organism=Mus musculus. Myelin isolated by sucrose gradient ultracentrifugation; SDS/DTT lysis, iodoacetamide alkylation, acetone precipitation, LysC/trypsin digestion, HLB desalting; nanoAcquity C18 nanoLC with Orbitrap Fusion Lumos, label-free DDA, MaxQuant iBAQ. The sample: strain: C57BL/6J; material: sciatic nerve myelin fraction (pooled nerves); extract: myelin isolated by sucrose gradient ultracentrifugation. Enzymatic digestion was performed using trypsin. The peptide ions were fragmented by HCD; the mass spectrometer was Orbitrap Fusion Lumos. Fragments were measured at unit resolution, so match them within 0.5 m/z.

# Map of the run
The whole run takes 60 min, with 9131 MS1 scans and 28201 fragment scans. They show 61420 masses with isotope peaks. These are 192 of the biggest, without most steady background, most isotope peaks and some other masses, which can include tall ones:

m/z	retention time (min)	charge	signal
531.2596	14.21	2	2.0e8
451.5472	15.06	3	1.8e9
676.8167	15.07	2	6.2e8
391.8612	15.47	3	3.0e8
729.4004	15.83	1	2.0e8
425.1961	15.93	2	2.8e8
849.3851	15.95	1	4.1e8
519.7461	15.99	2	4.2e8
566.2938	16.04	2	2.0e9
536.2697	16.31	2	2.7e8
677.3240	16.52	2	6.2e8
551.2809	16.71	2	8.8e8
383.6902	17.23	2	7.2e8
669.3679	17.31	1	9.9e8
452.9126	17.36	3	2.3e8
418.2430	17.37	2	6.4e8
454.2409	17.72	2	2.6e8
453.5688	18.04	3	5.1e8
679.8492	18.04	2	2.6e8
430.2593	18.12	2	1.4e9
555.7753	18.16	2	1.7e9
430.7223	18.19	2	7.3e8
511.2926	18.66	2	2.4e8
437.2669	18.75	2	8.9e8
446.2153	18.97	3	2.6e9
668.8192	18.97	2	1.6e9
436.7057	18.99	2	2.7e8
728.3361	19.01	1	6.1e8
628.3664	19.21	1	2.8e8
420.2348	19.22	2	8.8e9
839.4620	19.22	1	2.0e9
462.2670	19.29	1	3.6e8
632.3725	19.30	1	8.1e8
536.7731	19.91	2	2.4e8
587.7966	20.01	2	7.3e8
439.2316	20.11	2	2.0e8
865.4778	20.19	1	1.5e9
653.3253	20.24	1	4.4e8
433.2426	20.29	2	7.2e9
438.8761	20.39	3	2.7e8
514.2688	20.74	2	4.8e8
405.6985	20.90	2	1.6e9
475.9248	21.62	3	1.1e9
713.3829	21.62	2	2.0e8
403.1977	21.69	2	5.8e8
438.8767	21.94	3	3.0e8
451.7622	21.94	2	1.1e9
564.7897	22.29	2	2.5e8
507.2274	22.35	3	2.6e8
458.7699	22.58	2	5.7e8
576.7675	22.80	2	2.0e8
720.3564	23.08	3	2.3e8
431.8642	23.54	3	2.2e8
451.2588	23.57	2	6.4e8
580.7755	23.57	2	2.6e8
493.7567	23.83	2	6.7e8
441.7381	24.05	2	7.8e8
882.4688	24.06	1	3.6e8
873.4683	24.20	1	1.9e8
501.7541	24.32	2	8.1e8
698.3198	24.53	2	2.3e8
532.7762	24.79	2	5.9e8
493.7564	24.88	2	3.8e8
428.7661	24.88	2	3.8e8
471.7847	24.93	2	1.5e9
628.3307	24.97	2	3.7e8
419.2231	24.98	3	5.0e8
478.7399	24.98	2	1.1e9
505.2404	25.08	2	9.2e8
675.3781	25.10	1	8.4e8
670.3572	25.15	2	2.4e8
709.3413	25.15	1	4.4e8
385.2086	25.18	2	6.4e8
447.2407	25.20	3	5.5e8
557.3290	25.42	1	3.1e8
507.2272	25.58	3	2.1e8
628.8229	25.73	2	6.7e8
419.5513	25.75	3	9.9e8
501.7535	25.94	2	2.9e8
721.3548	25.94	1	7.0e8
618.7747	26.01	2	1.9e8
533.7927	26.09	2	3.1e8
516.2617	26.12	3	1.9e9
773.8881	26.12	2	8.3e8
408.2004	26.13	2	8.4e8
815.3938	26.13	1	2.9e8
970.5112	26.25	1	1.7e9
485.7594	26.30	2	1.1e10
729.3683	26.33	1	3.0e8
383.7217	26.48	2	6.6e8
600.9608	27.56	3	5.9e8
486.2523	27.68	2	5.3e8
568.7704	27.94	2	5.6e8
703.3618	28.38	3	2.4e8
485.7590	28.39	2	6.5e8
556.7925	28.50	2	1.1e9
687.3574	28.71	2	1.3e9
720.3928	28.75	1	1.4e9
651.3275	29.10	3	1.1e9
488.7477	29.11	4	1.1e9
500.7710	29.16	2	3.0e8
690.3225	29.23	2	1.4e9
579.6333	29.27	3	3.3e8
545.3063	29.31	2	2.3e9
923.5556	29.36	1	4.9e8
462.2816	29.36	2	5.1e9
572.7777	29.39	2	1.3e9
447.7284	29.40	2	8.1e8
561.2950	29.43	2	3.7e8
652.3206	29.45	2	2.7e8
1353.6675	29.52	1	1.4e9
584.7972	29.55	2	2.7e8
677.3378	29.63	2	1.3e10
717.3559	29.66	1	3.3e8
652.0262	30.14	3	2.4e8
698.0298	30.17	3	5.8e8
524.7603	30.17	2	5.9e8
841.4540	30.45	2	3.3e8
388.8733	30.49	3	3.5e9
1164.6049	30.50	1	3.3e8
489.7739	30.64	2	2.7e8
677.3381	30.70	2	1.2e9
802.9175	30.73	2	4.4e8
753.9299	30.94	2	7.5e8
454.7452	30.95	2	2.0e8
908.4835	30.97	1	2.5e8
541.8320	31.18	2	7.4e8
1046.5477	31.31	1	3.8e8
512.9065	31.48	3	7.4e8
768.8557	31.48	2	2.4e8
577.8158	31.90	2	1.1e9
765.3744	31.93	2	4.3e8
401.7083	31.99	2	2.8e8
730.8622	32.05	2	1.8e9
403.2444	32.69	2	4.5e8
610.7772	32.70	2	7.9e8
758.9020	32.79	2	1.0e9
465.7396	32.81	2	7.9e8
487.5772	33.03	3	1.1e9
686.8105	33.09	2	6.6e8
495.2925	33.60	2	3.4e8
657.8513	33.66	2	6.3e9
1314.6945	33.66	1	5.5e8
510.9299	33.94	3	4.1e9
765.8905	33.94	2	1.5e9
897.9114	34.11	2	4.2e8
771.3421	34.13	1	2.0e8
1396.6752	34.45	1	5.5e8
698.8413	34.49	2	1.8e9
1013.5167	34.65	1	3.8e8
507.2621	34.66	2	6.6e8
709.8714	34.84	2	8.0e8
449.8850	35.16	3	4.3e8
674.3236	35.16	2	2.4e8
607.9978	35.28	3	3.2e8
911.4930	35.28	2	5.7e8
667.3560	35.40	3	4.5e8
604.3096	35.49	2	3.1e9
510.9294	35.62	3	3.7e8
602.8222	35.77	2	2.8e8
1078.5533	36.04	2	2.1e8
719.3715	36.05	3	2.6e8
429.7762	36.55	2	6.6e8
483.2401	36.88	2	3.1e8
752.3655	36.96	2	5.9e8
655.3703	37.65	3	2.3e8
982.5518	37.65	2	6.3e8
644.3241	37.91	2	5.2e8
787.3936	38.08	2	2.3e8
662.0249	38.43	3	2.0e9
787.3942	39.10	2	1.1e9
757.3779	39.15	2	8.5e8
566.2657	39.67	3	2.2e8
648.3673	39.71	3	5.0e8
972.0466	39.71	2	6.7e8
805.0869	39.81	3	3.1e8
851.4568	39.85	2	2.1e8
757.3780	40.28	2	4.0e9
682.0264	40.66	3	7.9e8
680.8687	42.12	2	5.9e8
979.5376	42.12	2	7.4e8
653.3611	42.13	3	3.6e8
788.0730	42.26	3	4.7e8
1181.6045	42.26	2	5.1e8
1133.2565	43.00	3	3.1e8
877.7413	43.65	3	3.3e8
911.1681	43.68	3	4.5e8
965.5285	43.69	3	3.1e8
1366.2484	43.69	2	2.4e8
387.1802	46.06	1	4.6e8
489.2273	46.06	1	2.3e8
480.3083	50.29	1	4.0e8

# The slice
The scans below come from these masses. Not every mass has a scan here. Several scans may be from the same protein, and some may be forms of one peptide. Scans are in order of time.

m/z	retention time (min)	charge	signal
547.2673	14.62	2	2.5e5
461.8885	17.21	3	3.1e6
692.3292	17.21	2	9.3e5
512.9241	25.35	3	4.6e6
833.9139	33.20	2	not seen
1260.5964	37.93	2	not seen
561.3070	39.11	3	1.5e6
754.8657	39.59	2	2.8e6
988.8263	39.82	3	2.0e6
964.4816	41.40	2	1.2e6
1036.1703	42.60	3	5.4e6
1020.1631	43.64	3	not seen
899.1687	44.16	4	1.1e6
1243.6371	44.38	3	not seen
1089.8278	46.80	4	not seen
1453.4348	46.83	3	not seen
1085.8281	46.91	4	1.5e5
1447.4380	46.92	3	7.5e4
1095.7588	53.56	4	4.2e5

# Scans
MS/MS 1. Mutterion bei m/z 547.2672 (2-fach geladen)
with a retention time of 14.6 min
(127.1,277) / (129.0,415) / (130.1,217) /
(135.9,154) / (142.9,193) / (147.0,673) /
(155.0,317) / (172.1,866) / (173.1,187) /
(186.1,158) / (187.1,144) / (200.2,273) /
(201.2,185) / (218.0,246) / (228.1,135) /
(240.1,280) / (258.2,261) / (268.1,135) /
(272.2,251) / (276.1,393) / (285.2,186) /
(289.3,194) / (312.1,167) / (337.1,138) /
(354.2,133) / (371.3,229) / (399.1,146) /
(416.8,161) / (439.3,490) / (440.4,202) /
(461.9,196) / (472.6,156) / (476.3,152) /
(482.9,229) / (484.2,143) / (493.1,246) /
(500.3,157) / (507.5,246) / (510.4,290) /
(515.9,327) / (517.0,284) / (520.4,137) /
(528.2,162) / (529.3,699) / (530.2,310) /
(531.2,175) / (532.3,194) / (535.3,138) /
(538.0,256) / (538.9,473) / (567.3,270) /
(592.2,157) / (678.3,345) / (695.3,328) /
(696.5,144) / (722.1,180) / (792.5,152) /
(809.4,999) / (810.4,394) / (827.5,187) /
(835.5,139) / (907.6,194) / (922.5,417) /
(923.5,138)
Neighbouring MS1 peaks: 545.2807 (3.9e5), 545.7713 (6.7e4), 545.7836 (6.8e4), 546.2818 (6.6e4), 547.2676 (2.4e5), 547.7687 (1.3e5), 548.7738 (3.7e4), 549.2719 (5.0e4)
Leading candidate: GNLNQQYEK
Confidence: confident
From: Dystonin (Dst, Q91ZU6)
Interpreted peaks:
147.0,y1
276.1,y2
439.3,y3
567.3,y4
695.3,y5
809.4,y6
922.5,y7
461.9,y7^2+
172.1,b2
285.2,b3
399.1,b4
129.0,y1-H2O
258.2,y2-H2O
155.0,b2-NH3
268.1,b3-NH3
440.4,y3 13C
810.4,y6 13C
923.5,y7 13C

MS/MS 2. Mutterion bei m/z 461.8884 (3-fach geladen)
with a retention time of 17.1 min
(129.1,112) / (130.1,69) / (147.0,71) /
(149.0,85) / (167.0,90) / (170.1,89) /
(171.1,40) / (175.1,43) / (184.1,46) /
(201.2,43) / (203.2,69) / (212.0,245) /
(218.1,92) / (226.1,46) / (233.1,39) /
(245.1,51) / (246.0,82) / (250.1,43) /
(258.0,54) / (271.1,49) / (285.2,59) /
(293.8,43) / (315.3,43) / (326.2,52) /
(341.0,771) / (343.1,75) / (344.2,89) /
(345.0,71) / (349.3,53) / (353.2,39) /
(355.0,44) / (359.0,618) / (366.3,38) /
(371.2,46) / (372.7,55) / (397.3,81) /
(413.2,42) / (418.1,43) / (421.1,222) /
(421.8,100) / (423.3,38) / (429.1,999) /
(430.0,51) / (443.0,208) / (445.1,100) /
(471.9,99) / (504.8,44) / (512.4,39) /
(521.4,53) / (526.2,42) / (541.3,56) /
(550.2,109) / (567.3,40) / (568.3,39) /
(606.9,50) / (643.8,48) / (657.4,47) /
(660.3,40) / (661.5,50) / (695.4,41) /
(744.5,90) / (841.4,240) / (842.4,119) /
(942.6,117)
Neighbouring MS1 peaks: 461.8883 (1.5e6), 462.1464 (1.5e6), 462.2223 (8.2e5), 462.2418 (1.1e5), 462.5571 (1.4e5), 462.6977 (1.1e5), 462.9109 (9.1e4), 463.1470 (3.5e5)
Leading candidate: PNMVTPGHACTQK
Confidence: confident
From: Fructose-bisphosphate aldolase A (Aldoa, P05064)
Interpreted peaks:
147.0,y1
550.2,y5
344.2,y6^2+
744.5,y7
372.7,y7^2+
841.4,y8
421.1,y8^2+
942.6,y9
471.9,y9^2+
521.4,y10^2+
643.8,y12^2+
212.0,b2
343.1,b3
349.3,b7^2+
504.8,b10^2+
129.1,y1-H2O
526.2,b5-NH3
184.1,a2
842.4,y8 13C

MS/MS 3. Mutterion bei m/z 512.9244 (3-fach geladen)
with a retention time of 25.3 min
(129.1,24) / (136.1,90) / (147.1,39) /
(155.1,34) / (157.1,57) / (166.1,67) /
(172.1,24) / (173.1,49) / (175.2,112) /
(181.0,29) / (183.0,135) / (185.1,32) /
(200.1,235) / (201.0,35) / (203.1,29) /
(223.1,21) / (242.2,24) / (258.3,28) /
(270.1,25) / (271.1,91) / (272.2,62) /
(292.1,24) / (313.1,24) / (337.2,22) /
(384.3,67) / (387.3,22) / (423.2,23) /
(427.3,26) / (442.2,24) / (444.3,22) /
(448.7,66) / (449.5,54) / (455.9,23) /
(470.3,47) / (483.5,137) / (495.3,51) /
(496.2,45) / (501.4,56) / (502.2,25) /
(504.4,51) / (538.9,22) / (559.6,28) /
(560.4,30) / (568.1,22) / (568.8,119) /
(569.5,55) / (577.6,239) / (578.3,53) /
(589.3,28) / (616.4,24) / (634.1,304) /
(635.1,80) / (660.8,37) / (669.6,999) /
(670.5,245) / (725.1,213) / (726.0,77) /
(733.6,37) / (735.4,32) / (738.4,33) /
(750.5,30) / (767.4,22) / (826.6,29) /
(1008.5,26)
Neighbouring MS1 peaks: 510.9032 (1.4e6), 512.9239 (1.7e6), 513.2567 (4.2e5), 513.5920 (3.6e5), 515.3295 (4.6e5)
Leading candidate: AQALQEECGYLRR
Confidence: confident
From: Neurofilament heavy polypeptide (Nefh, P19246)
Interpreted peaks:
175.2,y1
444.3,y3
767.4,y6
577.6,y9^2+
634.1,y10^2+
669.6,y11^2+
200.1,b2
271.1,b3
427.3,y3-NH3
483.5,y12-H2O^3+
183.0,b2-NH3
495.3,b5-NH3
172.1,a2
568.8,y9-NH3^2+ or y9-H2O^2+
136.1,immonium Y

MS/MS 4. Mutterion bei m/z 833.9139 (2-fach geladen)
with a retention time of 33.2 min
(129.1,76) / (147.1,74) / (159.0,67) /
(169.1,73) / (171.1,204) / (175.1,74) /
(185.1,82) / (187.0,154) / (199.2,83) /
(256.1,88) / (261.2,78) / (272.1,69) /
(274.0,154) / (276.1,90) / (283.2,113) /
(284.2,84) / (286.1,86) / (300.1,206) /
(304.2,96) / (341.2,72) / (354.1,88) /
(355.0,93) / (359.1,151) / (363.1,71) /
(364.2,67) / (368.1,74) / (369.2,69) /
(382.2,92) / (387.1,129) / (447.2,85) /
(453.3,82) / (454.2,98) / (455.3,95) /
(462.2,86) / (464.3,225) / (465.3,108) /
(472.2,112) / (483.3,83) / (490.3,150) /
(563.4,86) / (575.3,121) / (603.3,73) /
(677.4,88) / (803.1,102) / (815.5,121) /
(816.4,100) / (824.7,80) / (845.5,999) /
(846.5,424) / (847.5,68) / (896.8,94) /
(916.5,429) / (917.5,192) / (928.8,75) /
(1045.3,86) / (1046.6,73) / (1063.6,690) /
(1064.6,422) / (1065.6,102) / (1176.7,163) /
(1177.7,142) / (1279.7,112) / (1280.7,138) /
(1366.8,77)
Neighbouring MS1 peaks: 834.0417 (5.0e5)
Leading candidate: LGESCIFAPANVTSEK via the M+1 peak
Confidence: confident
From: 3-hydroxyacyl-CoA dehydrogenase type-2 (Hsd17b10, A2AFQ2)
Interpreted peaks:
147.1,y1
276.1,y2
363.1,y3
464.3,y4
563.4,y5
677.4,y6
845.5,y8
916.5,y9
1063.6,y10
1176.7,y11
1279.7,y12
1366.8,y13
171.1,b2
300.1,b3
387.1,b4
490.3,b5
603.3,b6
129.1,y1-H2O
447.2,y4-NH3
1046.6,y10-NH3
283.2,b3-NH3
472.2,b5-H2O
272.1,a3
359.1,a4
462.2,a5
575.3,a6
824.7,prec-H2O^2+
846.5,y8 13C
917.5,y9 13C
1064.6,y10 13C
1177.7,y11 13C

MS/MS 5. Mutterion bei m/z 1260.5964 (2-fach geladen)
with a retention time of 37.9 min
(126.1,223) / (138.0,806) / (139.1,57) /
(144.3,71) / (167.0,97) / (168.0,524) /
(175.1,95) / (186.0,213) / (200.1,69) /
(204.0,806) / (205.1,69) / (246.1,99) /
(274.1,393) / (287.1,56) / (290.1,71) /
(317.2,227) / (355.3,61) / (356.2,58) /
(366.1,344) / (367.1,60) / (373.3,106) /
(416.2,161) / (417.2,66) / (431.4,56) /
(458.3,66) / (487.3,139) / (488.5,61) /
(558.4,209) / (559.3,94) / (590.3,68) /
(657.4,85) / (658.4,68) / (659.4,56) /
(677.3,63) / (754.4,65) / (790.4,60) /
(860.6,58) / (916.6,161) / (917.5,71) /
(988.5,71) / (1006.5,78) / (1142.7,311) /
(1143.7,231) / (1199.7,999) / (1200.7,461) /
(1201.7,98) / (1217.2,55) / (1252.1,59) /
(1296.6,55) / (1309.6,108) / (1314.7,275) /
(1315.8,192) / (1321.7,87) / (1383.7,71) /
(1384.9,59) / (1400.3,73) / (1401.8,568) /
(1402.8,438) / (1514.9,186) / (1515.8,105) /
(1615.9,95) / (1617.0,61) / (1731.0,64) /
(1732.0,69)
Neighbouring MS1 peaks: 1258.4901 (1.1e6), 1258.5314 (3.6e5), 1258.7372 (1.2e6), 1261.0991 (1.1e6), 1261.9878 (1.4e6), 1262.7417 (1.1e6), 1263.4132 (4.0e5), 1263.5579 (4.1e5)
Leading candidate: GAASSTDSLDTLSN[+0.9840]GPEGCVVAAVAAR
Confidence: fairly confident
From: Neurofilament heavy polypeptide (Nefh, P19246)
Interpreted peaks:
175.1,y1
246.1,y2
317.2,y3
416.2,y4
487.3,y5
558.4,y6
657.4,y7
916.6,y10
1142.7,y12
1199.7,y13
1314.7,y14
1401.8,y15
1514.9,y16
1615.9,y17
1731.0,y18
200.1,b3
287.1,b4
590.3,b7
677.3,b8
790.4,b9
1006.5,b11
1321.7,b14
1296.6,y14-H2O
1383.7,y15-H2O
458.3,b6-NH3
988.5,b11-H2O
488.5,y5 13C
559.3,y6 13C
917.5,y10 13C
1143.7,y12 13C
1200.7,y13 13C
1315.8,y14 13C
1384.9,y15-H2O 13C
1402.8,y15 13C
1515.8,y16 13C
1617.0,y17 13C
1732.0,y18 13C

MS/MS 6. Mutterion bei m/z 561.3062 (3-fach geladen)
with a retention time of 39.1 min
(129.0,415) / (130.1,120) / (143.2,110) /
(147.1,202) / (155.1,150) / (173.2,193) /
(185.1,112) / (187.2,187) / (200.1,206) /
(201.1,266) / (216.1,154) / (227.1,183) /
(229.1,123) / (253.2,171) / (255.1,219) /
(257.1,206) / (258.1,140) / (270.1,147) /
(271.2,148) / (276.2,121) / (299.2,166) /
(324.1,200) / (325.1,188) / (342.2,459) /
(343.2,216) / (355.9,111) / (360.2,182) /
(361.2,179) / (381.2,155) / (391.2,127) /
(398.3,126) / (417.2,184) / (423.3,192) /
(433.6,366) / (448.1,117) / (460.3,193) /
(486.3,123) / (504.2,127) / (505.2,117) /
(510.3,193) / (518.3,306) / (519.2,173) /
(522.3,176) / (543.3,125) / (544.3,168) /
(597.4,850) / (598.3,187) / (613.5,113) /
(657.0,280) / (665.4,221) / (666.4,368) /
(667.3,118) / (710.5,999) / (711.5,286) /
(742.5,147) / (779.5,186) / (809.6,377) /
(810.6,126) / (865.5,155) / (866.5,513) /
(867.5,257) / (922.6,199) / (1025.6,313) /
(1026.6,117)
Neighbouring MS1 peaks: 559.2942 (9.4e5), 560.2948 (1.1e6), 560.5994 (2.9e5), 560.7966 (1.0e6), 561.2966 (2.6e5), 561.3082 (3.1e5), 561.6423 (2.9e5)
Leading candidate: AGAGLSSLCLVLSTRPH
Confidence: confident
From: Putative hydrolase DDAH2 (Ddah2, Q99LD8)
Interpreted peaks:
253.2,y2
510.3,y4
597.4,y5
299.2,y5^2+
710.5,y6
355.9,y6^2+
809.6,y7
922.6,y8
1025.6,y9
613.5,y11^2+
657.0,y12^2+
129.0,b2
200.1,b3
257.1,b4
544.3,b7
543.3,b12^2+
391.2,y3-H2O
229.1,a4 or b6^2+
342.2,a5 or y9^3+
598.3,y5 13C
711.5,y6 13C
810.6,y7 13C
1026.6,y9 13C

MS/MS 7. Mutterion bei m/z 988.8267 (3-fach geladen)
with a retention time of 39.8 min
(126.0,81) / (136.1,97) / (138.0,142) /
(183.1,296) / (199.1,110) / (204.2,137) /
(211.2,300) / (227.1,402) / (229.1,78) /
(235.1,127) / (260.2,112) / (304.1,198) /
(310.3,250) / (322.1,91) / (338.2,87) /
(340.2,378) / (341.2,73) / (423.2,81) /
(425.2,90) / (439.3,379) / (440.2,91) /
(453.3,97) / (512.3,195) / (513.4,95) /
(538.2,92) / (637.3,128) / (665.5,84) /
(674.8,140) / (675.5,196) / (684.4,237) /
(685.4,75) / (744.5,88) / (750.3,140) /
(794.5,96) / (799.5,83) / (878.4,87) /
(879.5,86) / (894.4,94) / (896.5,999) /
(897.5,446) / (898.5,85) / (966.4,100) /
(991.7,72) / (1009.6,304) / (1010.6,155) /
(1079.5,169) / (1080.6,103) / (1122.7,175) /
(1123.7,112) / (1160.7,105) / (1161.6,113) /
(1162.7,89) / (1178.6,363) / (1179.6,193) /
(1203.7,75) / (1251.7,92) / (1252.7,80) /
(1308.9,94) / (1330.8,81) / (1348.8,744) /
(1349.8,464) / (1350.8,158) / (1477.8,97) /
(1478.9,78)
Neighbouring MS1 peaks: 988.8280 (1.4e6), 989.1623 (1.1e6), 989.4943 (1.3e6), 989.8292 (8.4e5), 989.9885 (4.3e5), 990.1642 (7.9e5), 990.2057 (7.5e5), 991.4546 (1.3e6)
Leading candidate: YASICQQN[+0.9840]GIVPIVEPEILPDGDHDLK
Confidence: fairly confident
From: Fructose-bisphosphate aldolase A (Aldoa, P05064) (or a close relative)
Interpreted peaks:
260.2,y2
512.3,y4
684.4,y6
799.5,y7
896.5,y8
1009.6,y9
1122.7,y10
1251.7,y11
1348.8,y12
1477.8,y13
894.4,y16^2+
235.1,b2
322.1,b3
538.2,b5
794.5,b7
966.4,b9
1079.5,b10
1178.6,b11
744.5,b14^2+
878.4,y8-H2O
1330.8,y12-H2O
304.1,b3-H2O
1161.6,b11-NH3
1160.7,b22-H2O^2+ or b11-H2O
136.1,immonium Y
685.4,y6 13C
897.5,y8 13C
1010.6,y9 13C
1080.6,b10 13C
1123.7,y10 13C
1162.7,b11-NH3 13C
1179.6,b11 13C
1252.7,y11 13C
1349.8,y12 13C
1478.9,y13 13C

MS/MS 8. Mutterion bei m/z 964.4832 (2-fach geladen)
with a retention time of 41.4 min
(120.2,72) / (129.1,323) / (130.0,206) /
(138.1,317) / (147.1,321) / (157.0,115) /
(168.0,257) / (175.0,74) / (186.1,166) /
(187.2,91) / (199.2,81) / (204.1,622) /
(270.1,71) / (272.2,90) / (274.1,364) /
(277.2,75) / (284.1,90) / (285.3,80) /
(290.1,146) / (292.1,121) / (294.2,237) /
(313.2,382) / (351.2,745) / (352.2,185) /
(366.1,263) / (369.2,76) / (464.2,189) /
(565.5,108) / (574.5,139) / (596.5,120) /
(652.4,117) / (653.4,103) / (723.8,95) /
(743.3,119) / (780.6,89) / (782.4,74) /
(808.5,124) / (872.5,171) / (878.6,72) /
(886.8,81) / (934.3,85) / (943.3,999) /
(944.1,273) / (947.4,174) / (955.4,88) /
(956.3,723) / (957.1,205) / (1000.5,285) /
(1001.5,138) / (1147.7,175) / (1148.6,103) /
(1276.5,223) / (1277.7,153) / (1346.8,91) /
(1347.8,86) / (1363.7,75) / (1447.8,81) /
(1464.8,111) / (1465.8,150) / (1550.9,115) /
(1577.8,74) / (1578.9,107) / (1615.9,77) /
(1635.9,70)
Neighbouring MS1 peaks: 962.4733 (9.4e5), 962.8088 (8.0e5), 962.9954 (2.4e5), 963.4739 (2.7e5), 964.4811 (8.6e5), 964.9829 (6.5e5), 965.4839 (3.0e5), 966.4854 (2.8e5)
Leading candidate: [+43.0058]-IRPGEFEQFESTIGFK
Confidence: leaning
From: Band 4.1-like protein 3 (Epb41l3, Q9WV92), if the peptide is right
Interpreted peaks:
147.1,y1
294.2,y2
351.2,y3
464.2,y4
652.4,y6
1615.9,y14
808.5,y14^2+
157.0,b1
313.2,b2
596.5,b5
743.3,b6
872.5,b7
1000.5,b8
1147.7,b9
574.5,b9^2+
1276.5,b10
1363.7,b11
1464.8,b12
1577.8,b13
277.2,y2-NH3
129.1,a1
565.5,y5 or b9-H2O^2+
955.4,prec-H2O^2+
956.3,prec-NH3^2+
120.2,immonium F
352.2,y3 13C
1001.5,b8 13C
1148.6,b9 13C
1277.7,b10 13C

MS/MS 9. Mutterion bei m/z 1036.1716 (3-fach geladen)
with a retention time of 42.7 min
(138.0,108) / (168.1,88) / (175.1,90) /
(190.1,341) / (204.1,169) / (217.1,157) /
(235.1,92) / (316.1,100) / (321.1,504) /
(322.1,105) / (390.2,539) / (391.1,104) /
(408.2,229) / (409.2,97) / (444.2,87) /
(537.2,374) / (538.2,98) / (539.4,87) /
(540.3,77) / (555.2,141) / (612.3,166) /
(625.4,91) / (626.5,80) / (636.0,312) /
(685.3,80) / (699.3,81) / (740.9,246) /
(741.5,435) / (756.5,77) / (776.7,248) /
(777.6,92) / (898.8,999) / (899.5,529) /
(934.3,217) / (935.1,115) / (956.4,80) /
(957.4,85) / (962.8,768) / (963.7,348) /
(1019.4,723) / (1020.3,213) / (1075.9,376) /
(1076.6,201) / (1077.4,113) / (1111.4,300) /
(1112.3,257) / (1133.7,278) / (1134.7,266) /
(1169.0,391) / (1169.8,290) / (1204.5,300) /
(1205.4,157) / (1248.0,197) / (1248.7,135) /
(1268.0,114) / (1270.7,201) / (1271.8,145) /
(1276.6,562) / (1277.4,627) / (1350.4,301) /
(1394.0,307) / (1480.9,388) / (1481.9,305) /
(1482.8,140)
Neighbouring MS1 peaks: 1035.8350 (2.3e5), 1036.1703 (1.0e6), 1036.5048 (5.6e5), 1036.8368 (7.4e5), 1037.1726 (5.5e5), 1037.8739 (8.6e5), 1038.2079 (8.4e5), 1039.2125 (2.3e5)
Leading candidate: [+43.0058]-MM[+15.9949]SFGSADALLGAPFAPLHGGGSLHYSLSR
Confidence: leaning
Alternative assignments: [+43.0058]-M[+15.9949]MSFGSADALLGAPFAPLHGGGSLHYSLSR [doubtful]
These differ only in where the modification sits.
From: Neurofilament heavy polypeptide (Nefh, P19246)
Interpreted peaks, assuming the first:
625.4,y5
1133.7,y11
1270.7,y12
636.0,y12^2+
1480.9,y14
740.9,y14^2+
776.7,y15^2+
898.8,y17^2+
934.3,y18^2+
1075.9,y21^2+
1111.4,y22^2+
1169.0,y23^2+
1204.5,y24^2+
1248.0,y25^2+
1276.6,y26^2+
957.4,b9
175.1,y1 or b1
962.8,y19^2+ or y8
1019.4,y9 or y20^2+
1271.8,y12 13C
1481.9,y14 13C

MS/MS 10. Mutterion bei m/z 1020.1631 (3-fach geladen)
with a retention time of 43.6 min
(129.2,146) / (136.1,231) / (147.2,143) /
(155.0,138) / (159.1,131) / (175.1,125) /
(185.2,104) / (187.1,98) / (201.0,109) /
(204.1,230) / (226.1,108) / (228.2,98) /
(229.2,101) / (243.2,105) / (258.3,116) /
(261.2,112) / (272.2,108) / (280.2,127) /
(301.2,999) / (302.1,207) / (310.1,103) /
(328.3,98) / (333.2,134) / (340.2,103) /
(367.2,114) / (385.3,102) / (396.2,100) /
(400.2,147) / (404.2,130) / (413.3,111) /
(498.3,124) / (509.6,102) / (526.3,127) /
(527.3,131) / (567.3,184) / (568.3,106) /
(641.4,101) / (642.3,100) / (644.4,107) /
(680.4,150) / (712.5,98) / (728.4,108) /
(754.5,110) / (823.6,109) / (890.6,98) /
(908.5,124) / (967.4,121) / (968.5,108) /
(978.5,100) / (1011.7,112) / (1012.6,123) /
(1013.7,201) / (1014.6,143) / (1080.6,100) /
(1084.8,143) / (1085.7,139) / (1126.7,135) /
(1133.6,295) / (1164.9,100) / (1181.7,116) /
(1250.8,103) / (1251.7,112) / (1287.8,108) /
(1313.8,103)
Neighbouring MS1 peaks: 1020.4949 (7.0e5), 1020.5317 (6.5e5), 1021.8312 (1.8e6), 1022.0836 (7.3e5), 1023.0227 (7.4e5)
Leading candidate: KPVIAAVN[+0.9840]GYALGGGCELAMMCDIIYAGEK
Confidence: leaning
From: Enoyl-CoA hydratase, mitochondrial (Echs1, Q8BH95), if the peptide is right
Interpreted peaks:
147.2,y1
333.2,y3
404.2,y4
567.3,y5
680.4,y6
908.5,y8
226.1,b2
340.2,b7^2+
129.2,y1-H2O
136.1,immonium Y

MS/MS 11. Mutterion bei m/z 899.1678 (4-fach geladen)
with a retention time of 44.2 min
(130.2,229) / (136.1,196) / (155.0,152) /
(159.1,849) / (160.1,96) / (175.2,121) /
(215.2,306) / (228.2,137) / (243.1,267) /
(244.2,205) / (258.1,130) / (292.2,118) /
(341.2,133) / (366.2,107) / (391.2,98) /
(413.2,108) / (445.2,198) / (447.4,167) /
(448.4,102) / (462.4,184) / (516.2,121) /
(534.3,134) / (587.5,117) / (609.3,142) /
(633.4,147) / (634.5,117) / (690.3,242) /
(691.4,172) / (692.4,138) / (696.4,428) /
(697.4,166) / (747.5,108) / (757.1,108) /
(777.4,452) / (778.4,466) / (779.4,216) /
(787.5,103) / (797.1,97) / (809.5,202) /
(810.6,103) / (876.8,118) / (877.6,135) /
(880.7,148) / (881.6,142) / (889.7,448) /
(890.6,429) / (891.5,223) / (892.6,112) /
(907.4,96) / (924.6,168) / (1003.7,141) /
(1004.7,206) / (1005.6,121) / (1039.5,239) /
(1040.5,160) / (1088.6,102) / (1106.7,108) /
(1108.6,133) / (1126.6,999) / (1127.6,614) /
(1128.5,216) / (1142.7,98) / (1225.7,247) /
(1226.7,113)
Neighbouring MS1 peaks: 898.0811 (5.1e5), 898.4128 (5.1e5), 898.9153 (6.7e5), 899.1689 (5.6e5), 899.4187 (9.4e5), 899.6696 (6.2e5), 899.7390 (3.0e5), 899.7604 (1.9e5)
Leading candidate: EIYGAVGSQVTLHCSFWSSEWVSDDISFTWR via the M+1 peak
Confidence: confident
From: Myelin protein P0 (Mpz, A0A5F8MPM4)
Interpreted peaks:
175.2,y1
462.4,y3
609.3,y4
696.4,y5
809.5,y6
924.6,y7
1039.5,y8
1126.6,y9
1225.7,y10
243.1,b2
534.3,b5
633.4,b6
690.3,b7
777.4,b8
1004.7,b10
1108.6,y9-H2O
1088.6,b11-NH3
215.2,a2
445.2,b4-H2O or y3-NH3
136.1,immonium Y
159.1,immonium W
697.4,y5 13C
810.6,y6 13C
1005.6,b10 13C
1040.5,y8 13C
1127.6,y9 13C
1226.7,y10 13C

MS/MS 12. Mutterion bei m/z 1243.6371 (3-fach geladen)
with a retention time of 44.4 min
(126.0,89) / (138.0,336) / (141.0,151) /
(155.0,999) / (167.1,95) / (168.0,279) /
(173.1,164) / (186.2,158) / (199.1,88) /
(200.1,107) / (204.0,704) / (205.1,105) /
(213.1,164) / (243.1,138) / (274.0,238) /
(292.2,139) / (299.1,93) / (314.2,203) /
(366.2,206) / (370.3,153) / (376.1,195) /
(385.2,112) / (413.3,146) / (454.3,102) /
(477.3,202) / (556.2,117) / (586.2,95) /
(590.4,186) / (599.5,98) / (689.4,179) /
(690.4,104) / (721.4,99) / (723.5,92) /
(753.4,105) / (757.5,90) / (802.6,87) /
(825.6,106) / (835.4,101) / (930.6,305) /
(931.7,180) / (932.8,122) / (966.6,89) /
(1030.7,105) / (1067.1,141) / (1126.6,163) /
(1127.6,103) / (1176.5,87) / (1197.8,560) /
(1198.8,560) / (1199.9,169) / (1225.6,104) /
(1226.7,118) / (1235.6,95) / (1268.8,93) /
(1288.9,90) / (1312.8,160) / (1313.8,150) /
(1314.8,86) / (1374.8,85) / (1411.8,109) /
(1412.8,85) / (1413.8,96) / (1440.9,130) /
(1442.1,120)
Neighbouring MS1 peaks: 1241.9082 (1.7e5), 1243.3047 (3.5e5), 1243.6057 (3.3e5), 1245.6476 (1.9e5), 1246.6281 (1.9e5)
Leading candidate: ALNALCNGLIEELNQALETFEQDPAVGAIVLTGGDK via the M+2 peak
Confidence: fairly confident
From: Enoyl-CoA hydratase, mitochondrial (Echs1, Q8BH95)
Interpreted peaks:
376.1,y4
477.3,y5
590.4,y6
689.4,y7
802.6,y8
930.6,y10
1197.8,y13
599.5,y13^2+
1312.8,y14
1440.9,y15
1030.7,y20^2+
299.1,b3
370.3,b4
586.2,b6
757.5,b8
966.6,b10-NH3
690.4,y7 13C
931.7,y10 13C
1313.8,y14 13C
1442.1,y15 13C

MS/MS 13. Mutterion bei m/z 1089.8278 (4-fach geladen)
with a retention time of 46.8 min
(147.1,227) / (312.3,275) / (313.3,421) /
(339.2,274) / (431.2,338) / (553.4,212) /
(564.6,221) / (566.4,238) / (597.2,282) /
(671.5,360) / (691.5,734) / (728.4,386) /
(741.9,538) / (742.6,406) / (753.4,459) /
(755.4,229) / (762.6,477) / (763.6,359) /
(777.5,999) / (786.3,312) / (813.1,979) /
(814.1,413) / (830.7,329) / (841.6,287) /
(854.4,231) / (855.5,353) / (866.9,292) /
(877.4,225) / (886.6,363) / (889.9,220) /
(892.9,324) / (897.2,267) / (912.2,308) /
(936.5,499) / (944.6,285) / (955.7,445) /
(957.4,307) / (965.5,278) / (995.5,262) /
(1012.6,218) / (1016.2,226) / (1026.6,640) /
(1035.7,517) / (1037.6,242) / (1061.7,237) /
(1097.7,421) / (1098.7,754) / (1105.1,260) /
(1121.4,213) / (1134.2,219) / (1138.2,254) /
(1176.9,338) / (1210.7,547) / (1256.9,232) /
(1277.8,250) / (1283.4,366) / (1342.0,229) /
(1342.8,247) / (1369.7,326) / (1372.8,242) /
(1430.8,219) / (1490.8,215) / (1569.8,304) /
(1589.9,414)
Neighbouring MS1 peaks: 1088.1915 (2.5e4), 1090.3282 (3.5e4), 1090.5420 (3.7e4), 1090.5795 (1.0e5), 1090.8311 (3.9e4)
Leading candidate: TAEFQM[+15.9949]TFHLFIAAFVGAAATLVSLLTFMIAATYNFAVLK
Confidence: fairly confident
From: Myelin proteolipid protein (Plp1, P60202)
Interpreted peaks:
147.1,y1
691.5,y6
955.7,y8
1026.6,y9
1097.7,y10
1210.7,y11
671.5,y12^2+
1589.9,y14
1369.7,b11
741.9,b12^2+
777.5,b13^2+
813.1,b14^2+
886.6,b15^2+
1035.7,b19^2+
1121.4,b21^2+
944.6,a8

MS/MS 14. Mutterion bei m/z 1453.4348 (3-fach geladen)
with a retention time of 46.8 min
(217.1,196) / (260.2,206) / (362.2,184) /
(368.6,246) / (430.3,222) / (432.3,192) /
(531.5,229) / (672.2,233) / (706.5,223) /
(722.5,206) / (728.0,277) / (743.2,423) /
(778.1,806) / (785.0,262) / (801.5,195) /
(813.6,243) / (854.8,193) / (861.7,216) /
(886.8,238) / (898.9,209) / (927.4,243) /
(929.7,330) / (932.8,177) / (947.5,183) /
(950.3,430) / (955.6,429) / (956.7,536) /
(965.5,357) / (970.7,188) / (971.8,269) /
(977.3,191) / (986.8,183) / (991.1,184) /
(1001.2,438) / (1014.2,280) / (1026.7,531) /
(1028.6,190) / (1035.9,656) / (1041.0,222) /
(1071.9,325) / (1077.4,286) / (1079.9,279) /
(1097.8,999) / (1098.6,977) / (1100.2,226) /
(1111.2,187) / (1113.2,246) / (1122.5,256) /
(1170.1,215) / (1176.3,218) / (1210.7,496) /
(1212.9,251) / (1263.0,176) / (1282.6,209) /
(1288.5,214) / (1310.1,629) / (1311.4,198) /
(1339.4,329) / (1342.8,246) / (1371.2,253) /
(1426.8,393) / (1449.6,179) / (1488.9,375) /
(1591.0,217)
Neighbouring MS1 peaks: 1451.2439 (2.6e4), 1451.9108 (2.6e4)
Leading candidate: TAEFQM[+15.9949]TFHLFIAAFVGAAATLVSLLTFMIAATYNFAVLK via the M+2 peak
Confidence: leaning
Alternative assignments: TAEFQMTFHLFIAAFVGAAATLVSLLTFM[+15.9949]IAATYNFAVLK via the M+2 peak [doubtful]; TAEFQ[+0.9840]M[+15.9949]TFHLFIAAFVGAAATLVSLLTFMIAATYNFAVLK via the M+1 peak [doubtful]
From: Myelin proteolipid protein (Plp1, P60202)
Interpreted peaks, assuming the first:
260.2,y2
430.3,y4
854.8,y7
955.6,y8
1026.7,y9
1097.8,y10
1210.7,y11
1488.9,y13
886.8,b15^2+
1035.9,b19^2+
706.5,b6-H2O

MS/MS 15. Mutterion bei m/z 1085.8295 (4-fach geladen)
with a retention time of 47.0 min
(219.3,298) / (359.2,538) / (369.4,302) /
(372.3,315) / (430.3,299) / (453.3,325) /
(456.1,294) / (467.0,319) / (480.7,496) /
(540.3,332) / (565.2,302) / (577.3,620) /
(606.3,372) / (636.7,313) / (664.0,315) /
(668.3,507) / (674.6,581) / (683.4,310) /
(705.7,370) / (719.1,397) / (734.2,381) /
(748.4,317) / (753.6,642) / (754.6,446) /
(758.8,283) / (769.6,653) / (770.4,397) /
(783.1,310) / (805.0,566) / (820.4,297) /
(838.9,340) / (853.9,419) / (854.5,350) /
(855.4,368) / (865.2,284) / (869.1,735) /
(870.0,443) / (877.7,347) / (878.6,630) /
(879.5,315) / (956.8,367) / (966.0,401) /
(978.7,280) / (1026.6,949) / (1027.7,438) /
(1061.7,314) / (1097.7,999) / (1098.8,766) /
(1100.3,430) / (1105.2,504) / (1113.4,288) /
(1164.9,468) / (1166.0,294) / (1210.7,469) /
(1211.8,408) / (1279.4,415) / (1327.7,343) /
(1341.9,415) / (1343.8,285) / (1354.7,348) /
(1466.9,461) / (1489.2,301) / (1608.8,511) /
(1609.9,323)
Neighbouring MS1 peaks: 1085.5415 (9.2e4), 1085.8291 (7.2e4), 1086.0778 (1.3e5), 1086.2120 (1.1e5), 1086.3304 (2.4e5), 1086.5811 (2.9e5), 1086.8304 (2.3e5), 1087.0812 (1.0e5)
Compared with scan 13, this peptide measures about 15.99 Da lighter. Recurring here: that scan's y9, y10 and y11. Moved by the same mass, divided by the ion's charge: that scan's b12^2+ to 734.2, b13^2+ to 769.6, b14^2+ to 805.0, b15^2+ to 878.6, b21^2+ to 1113.4.
Leading candidate: TAEFQMTFHLFIAAFVGAAATLVSLLTFMIAATYNFAVLK
Confidence: fairly confident
From: Myelin proteolipid protein (Plp1, P60202)
Interpreted peaks:
359.2,y3
430.3,y4
854.5,y7
1026.6,y9
1097.7,y10
1210.7,y11
1341.9,y12
1466.9,b12
734.2,b12^2+
769.6,b13^2+
1608.8,b14
805.0,b14^2+
878.6,b15^2+
956.8,b17^2+
1113.4,b21^2+
577.3,b5 or y5
1027.7,y9 13C
1098.8,y10 13C
1211.8,y11 13C
1609.9,b14 13C

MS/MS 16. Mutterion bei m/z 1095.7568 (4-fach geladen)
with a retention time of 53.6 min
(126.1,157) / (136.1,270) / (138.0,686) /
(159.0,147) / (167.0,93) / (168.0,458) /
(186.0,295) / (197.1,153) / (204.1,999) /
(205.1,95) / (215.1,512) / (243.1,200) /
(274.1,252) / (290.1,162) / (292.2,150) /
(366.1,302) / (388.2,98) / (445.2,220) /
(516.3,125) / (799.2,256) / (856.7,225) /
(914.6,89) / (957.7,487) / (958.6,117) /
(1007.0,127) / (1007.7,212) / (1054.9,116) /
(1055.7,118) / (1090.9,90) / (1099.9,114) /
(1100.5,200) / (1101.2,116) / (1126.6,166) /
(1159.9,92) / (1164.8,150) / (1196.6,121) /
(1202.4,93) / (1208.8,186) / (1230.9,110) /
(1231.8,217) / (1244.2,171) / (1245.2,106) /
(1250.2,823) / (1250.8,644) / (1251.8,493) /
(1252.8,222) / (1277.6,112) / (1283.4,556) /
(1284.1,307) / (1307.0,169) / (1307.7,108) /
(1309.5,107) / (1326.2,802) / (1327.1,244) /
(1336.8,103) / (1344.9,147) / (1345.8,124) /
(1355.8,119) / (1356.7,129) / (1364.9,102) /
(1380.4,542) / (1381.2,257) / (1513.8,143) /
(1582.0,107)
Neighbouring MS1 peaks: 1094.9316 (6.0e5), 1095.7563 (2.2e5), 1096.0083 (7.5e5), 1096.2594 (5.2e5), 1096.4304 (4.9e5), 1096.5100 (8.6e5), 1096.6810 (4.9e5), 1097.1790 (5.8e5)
Leading candidate: EIYGAVGSQVTLHCSFWSSEWVSDDISFTWRYQPEGGR
Confidence: fairly confident
From: Myelin protein P0 (Mpz, A0A5F8MPM4)
Interpreted peaks:
799.2,y13^2+
856.7,y14^2+
957.7,y16^2+
1007.0,y17^2+
1164.8,y19^2+
1344.9,y22^2+
1582.0,y26^2+
1054.9,y26^3+
1250.2,y32^3+
1380.4,y36^3+
243.1,b2
1355.8,b13
1277.6,b23^2+
1364.9,b35^3+
388.2,b3-H2O
445.2,b4-H2O
516.3,b5-H2O
215.1,a2
1283.4,y33^3+ or b33-H2O^3+
136.1,immonium Y
159.0,immonium W

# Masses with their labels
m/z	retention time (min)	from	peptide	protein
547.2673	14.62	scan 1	GNLNQQYEK	Dst
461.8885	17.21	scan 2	PNMVTPGHACTQK	Aldoa
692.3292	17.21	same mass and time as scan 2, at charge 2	PNMVTPGHACTQK	Aldoa
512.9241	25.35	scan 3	AQALQEECGYLRR	Nefh
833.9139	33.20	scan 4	LGESCIFAPANVTSEK via the M+1 peak	Hsd17b10
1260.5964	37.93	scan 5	GAASSTDSLDTLSN[+0.9840]GPEGCVVAAVAAR	Nefh
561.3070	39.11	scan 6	AGAGLSSLCLVLSTRPH	Ddah2
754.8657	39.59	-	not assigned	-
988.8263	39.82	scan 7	YASICQQN[+0.9840]GIVPIVEPEILPDGDHDLK	Aldoa (or a close relative)
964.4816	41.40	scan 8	[+43.0058]-IRPGEFEQFESTIGFK (uncertain)	Epb41l3, if the peptide is right
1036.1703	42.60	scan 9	[+43.0058]-MM[+15.9949]SFGSADALLGAPFAPLHGGGSLHYSLSR (site uncertain)	Nefh
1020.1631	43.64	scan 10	KPVIAAVN[+0.9840]GYALGGGCELAMMCDIIYAGEK (uncertain)	Echs1, if the peptide is right
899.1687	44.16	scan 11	EIYGAVGSQVTLHCSFWSSEWVSDDISFTWR via the M+1 peak	Mpz
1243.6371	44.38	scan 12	ALNALCNGLIEELNQALETFEQDPAVGAIVLTGGDK via the M+2 peak	Echs1
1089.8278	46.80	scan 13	TAEFQM[+15.9949]TFHLFIAAFVGAAATLVSLLTFMIAATYNFAVLK	Plp1
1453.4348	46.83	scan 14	TAEFQM[+15.9949]TFHLFIAAFVGAAATLVSLLTFMIAATYNFAVLK via the M+2 peak (modification uncertain)	Plp1
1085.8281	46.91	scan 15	TAEFQMTFHLFIAAFVGAAATLVSLLTFMIAATYNFAVLK	Plp1
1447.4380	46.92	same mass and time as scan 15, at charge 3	TAEFQMTFHLFIAAFVGAAATLVSLLTFMIAATYNFAVLK	Plp1
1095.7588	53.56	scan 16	EIYGAVGSQVTLHCSFWSSEWVSDDISFTWRYQPEGGR	Mpz

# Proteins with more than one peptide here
- Scans 2 and 7: 2 peptides of Fructose-bisphosphate aldolase A (Aldoa, P05064). These scans cover residues 174-200 and 231-243 of its 364 residues. 1 of the peptides could also come from a close relative.
- Scans 3, 5 and 9: 3 peptides of Neurofilament heavy polypeptide (Nefh, P19246). These scans cover residues 1-30, 67-93 and 218-230 of its 1090 residues.
- Scans 11 and 16: 2 peptides of Myelin protein P0 (Mpz, A0A5F8MPM4). These scans cover residues 37-74 of its 312 residues.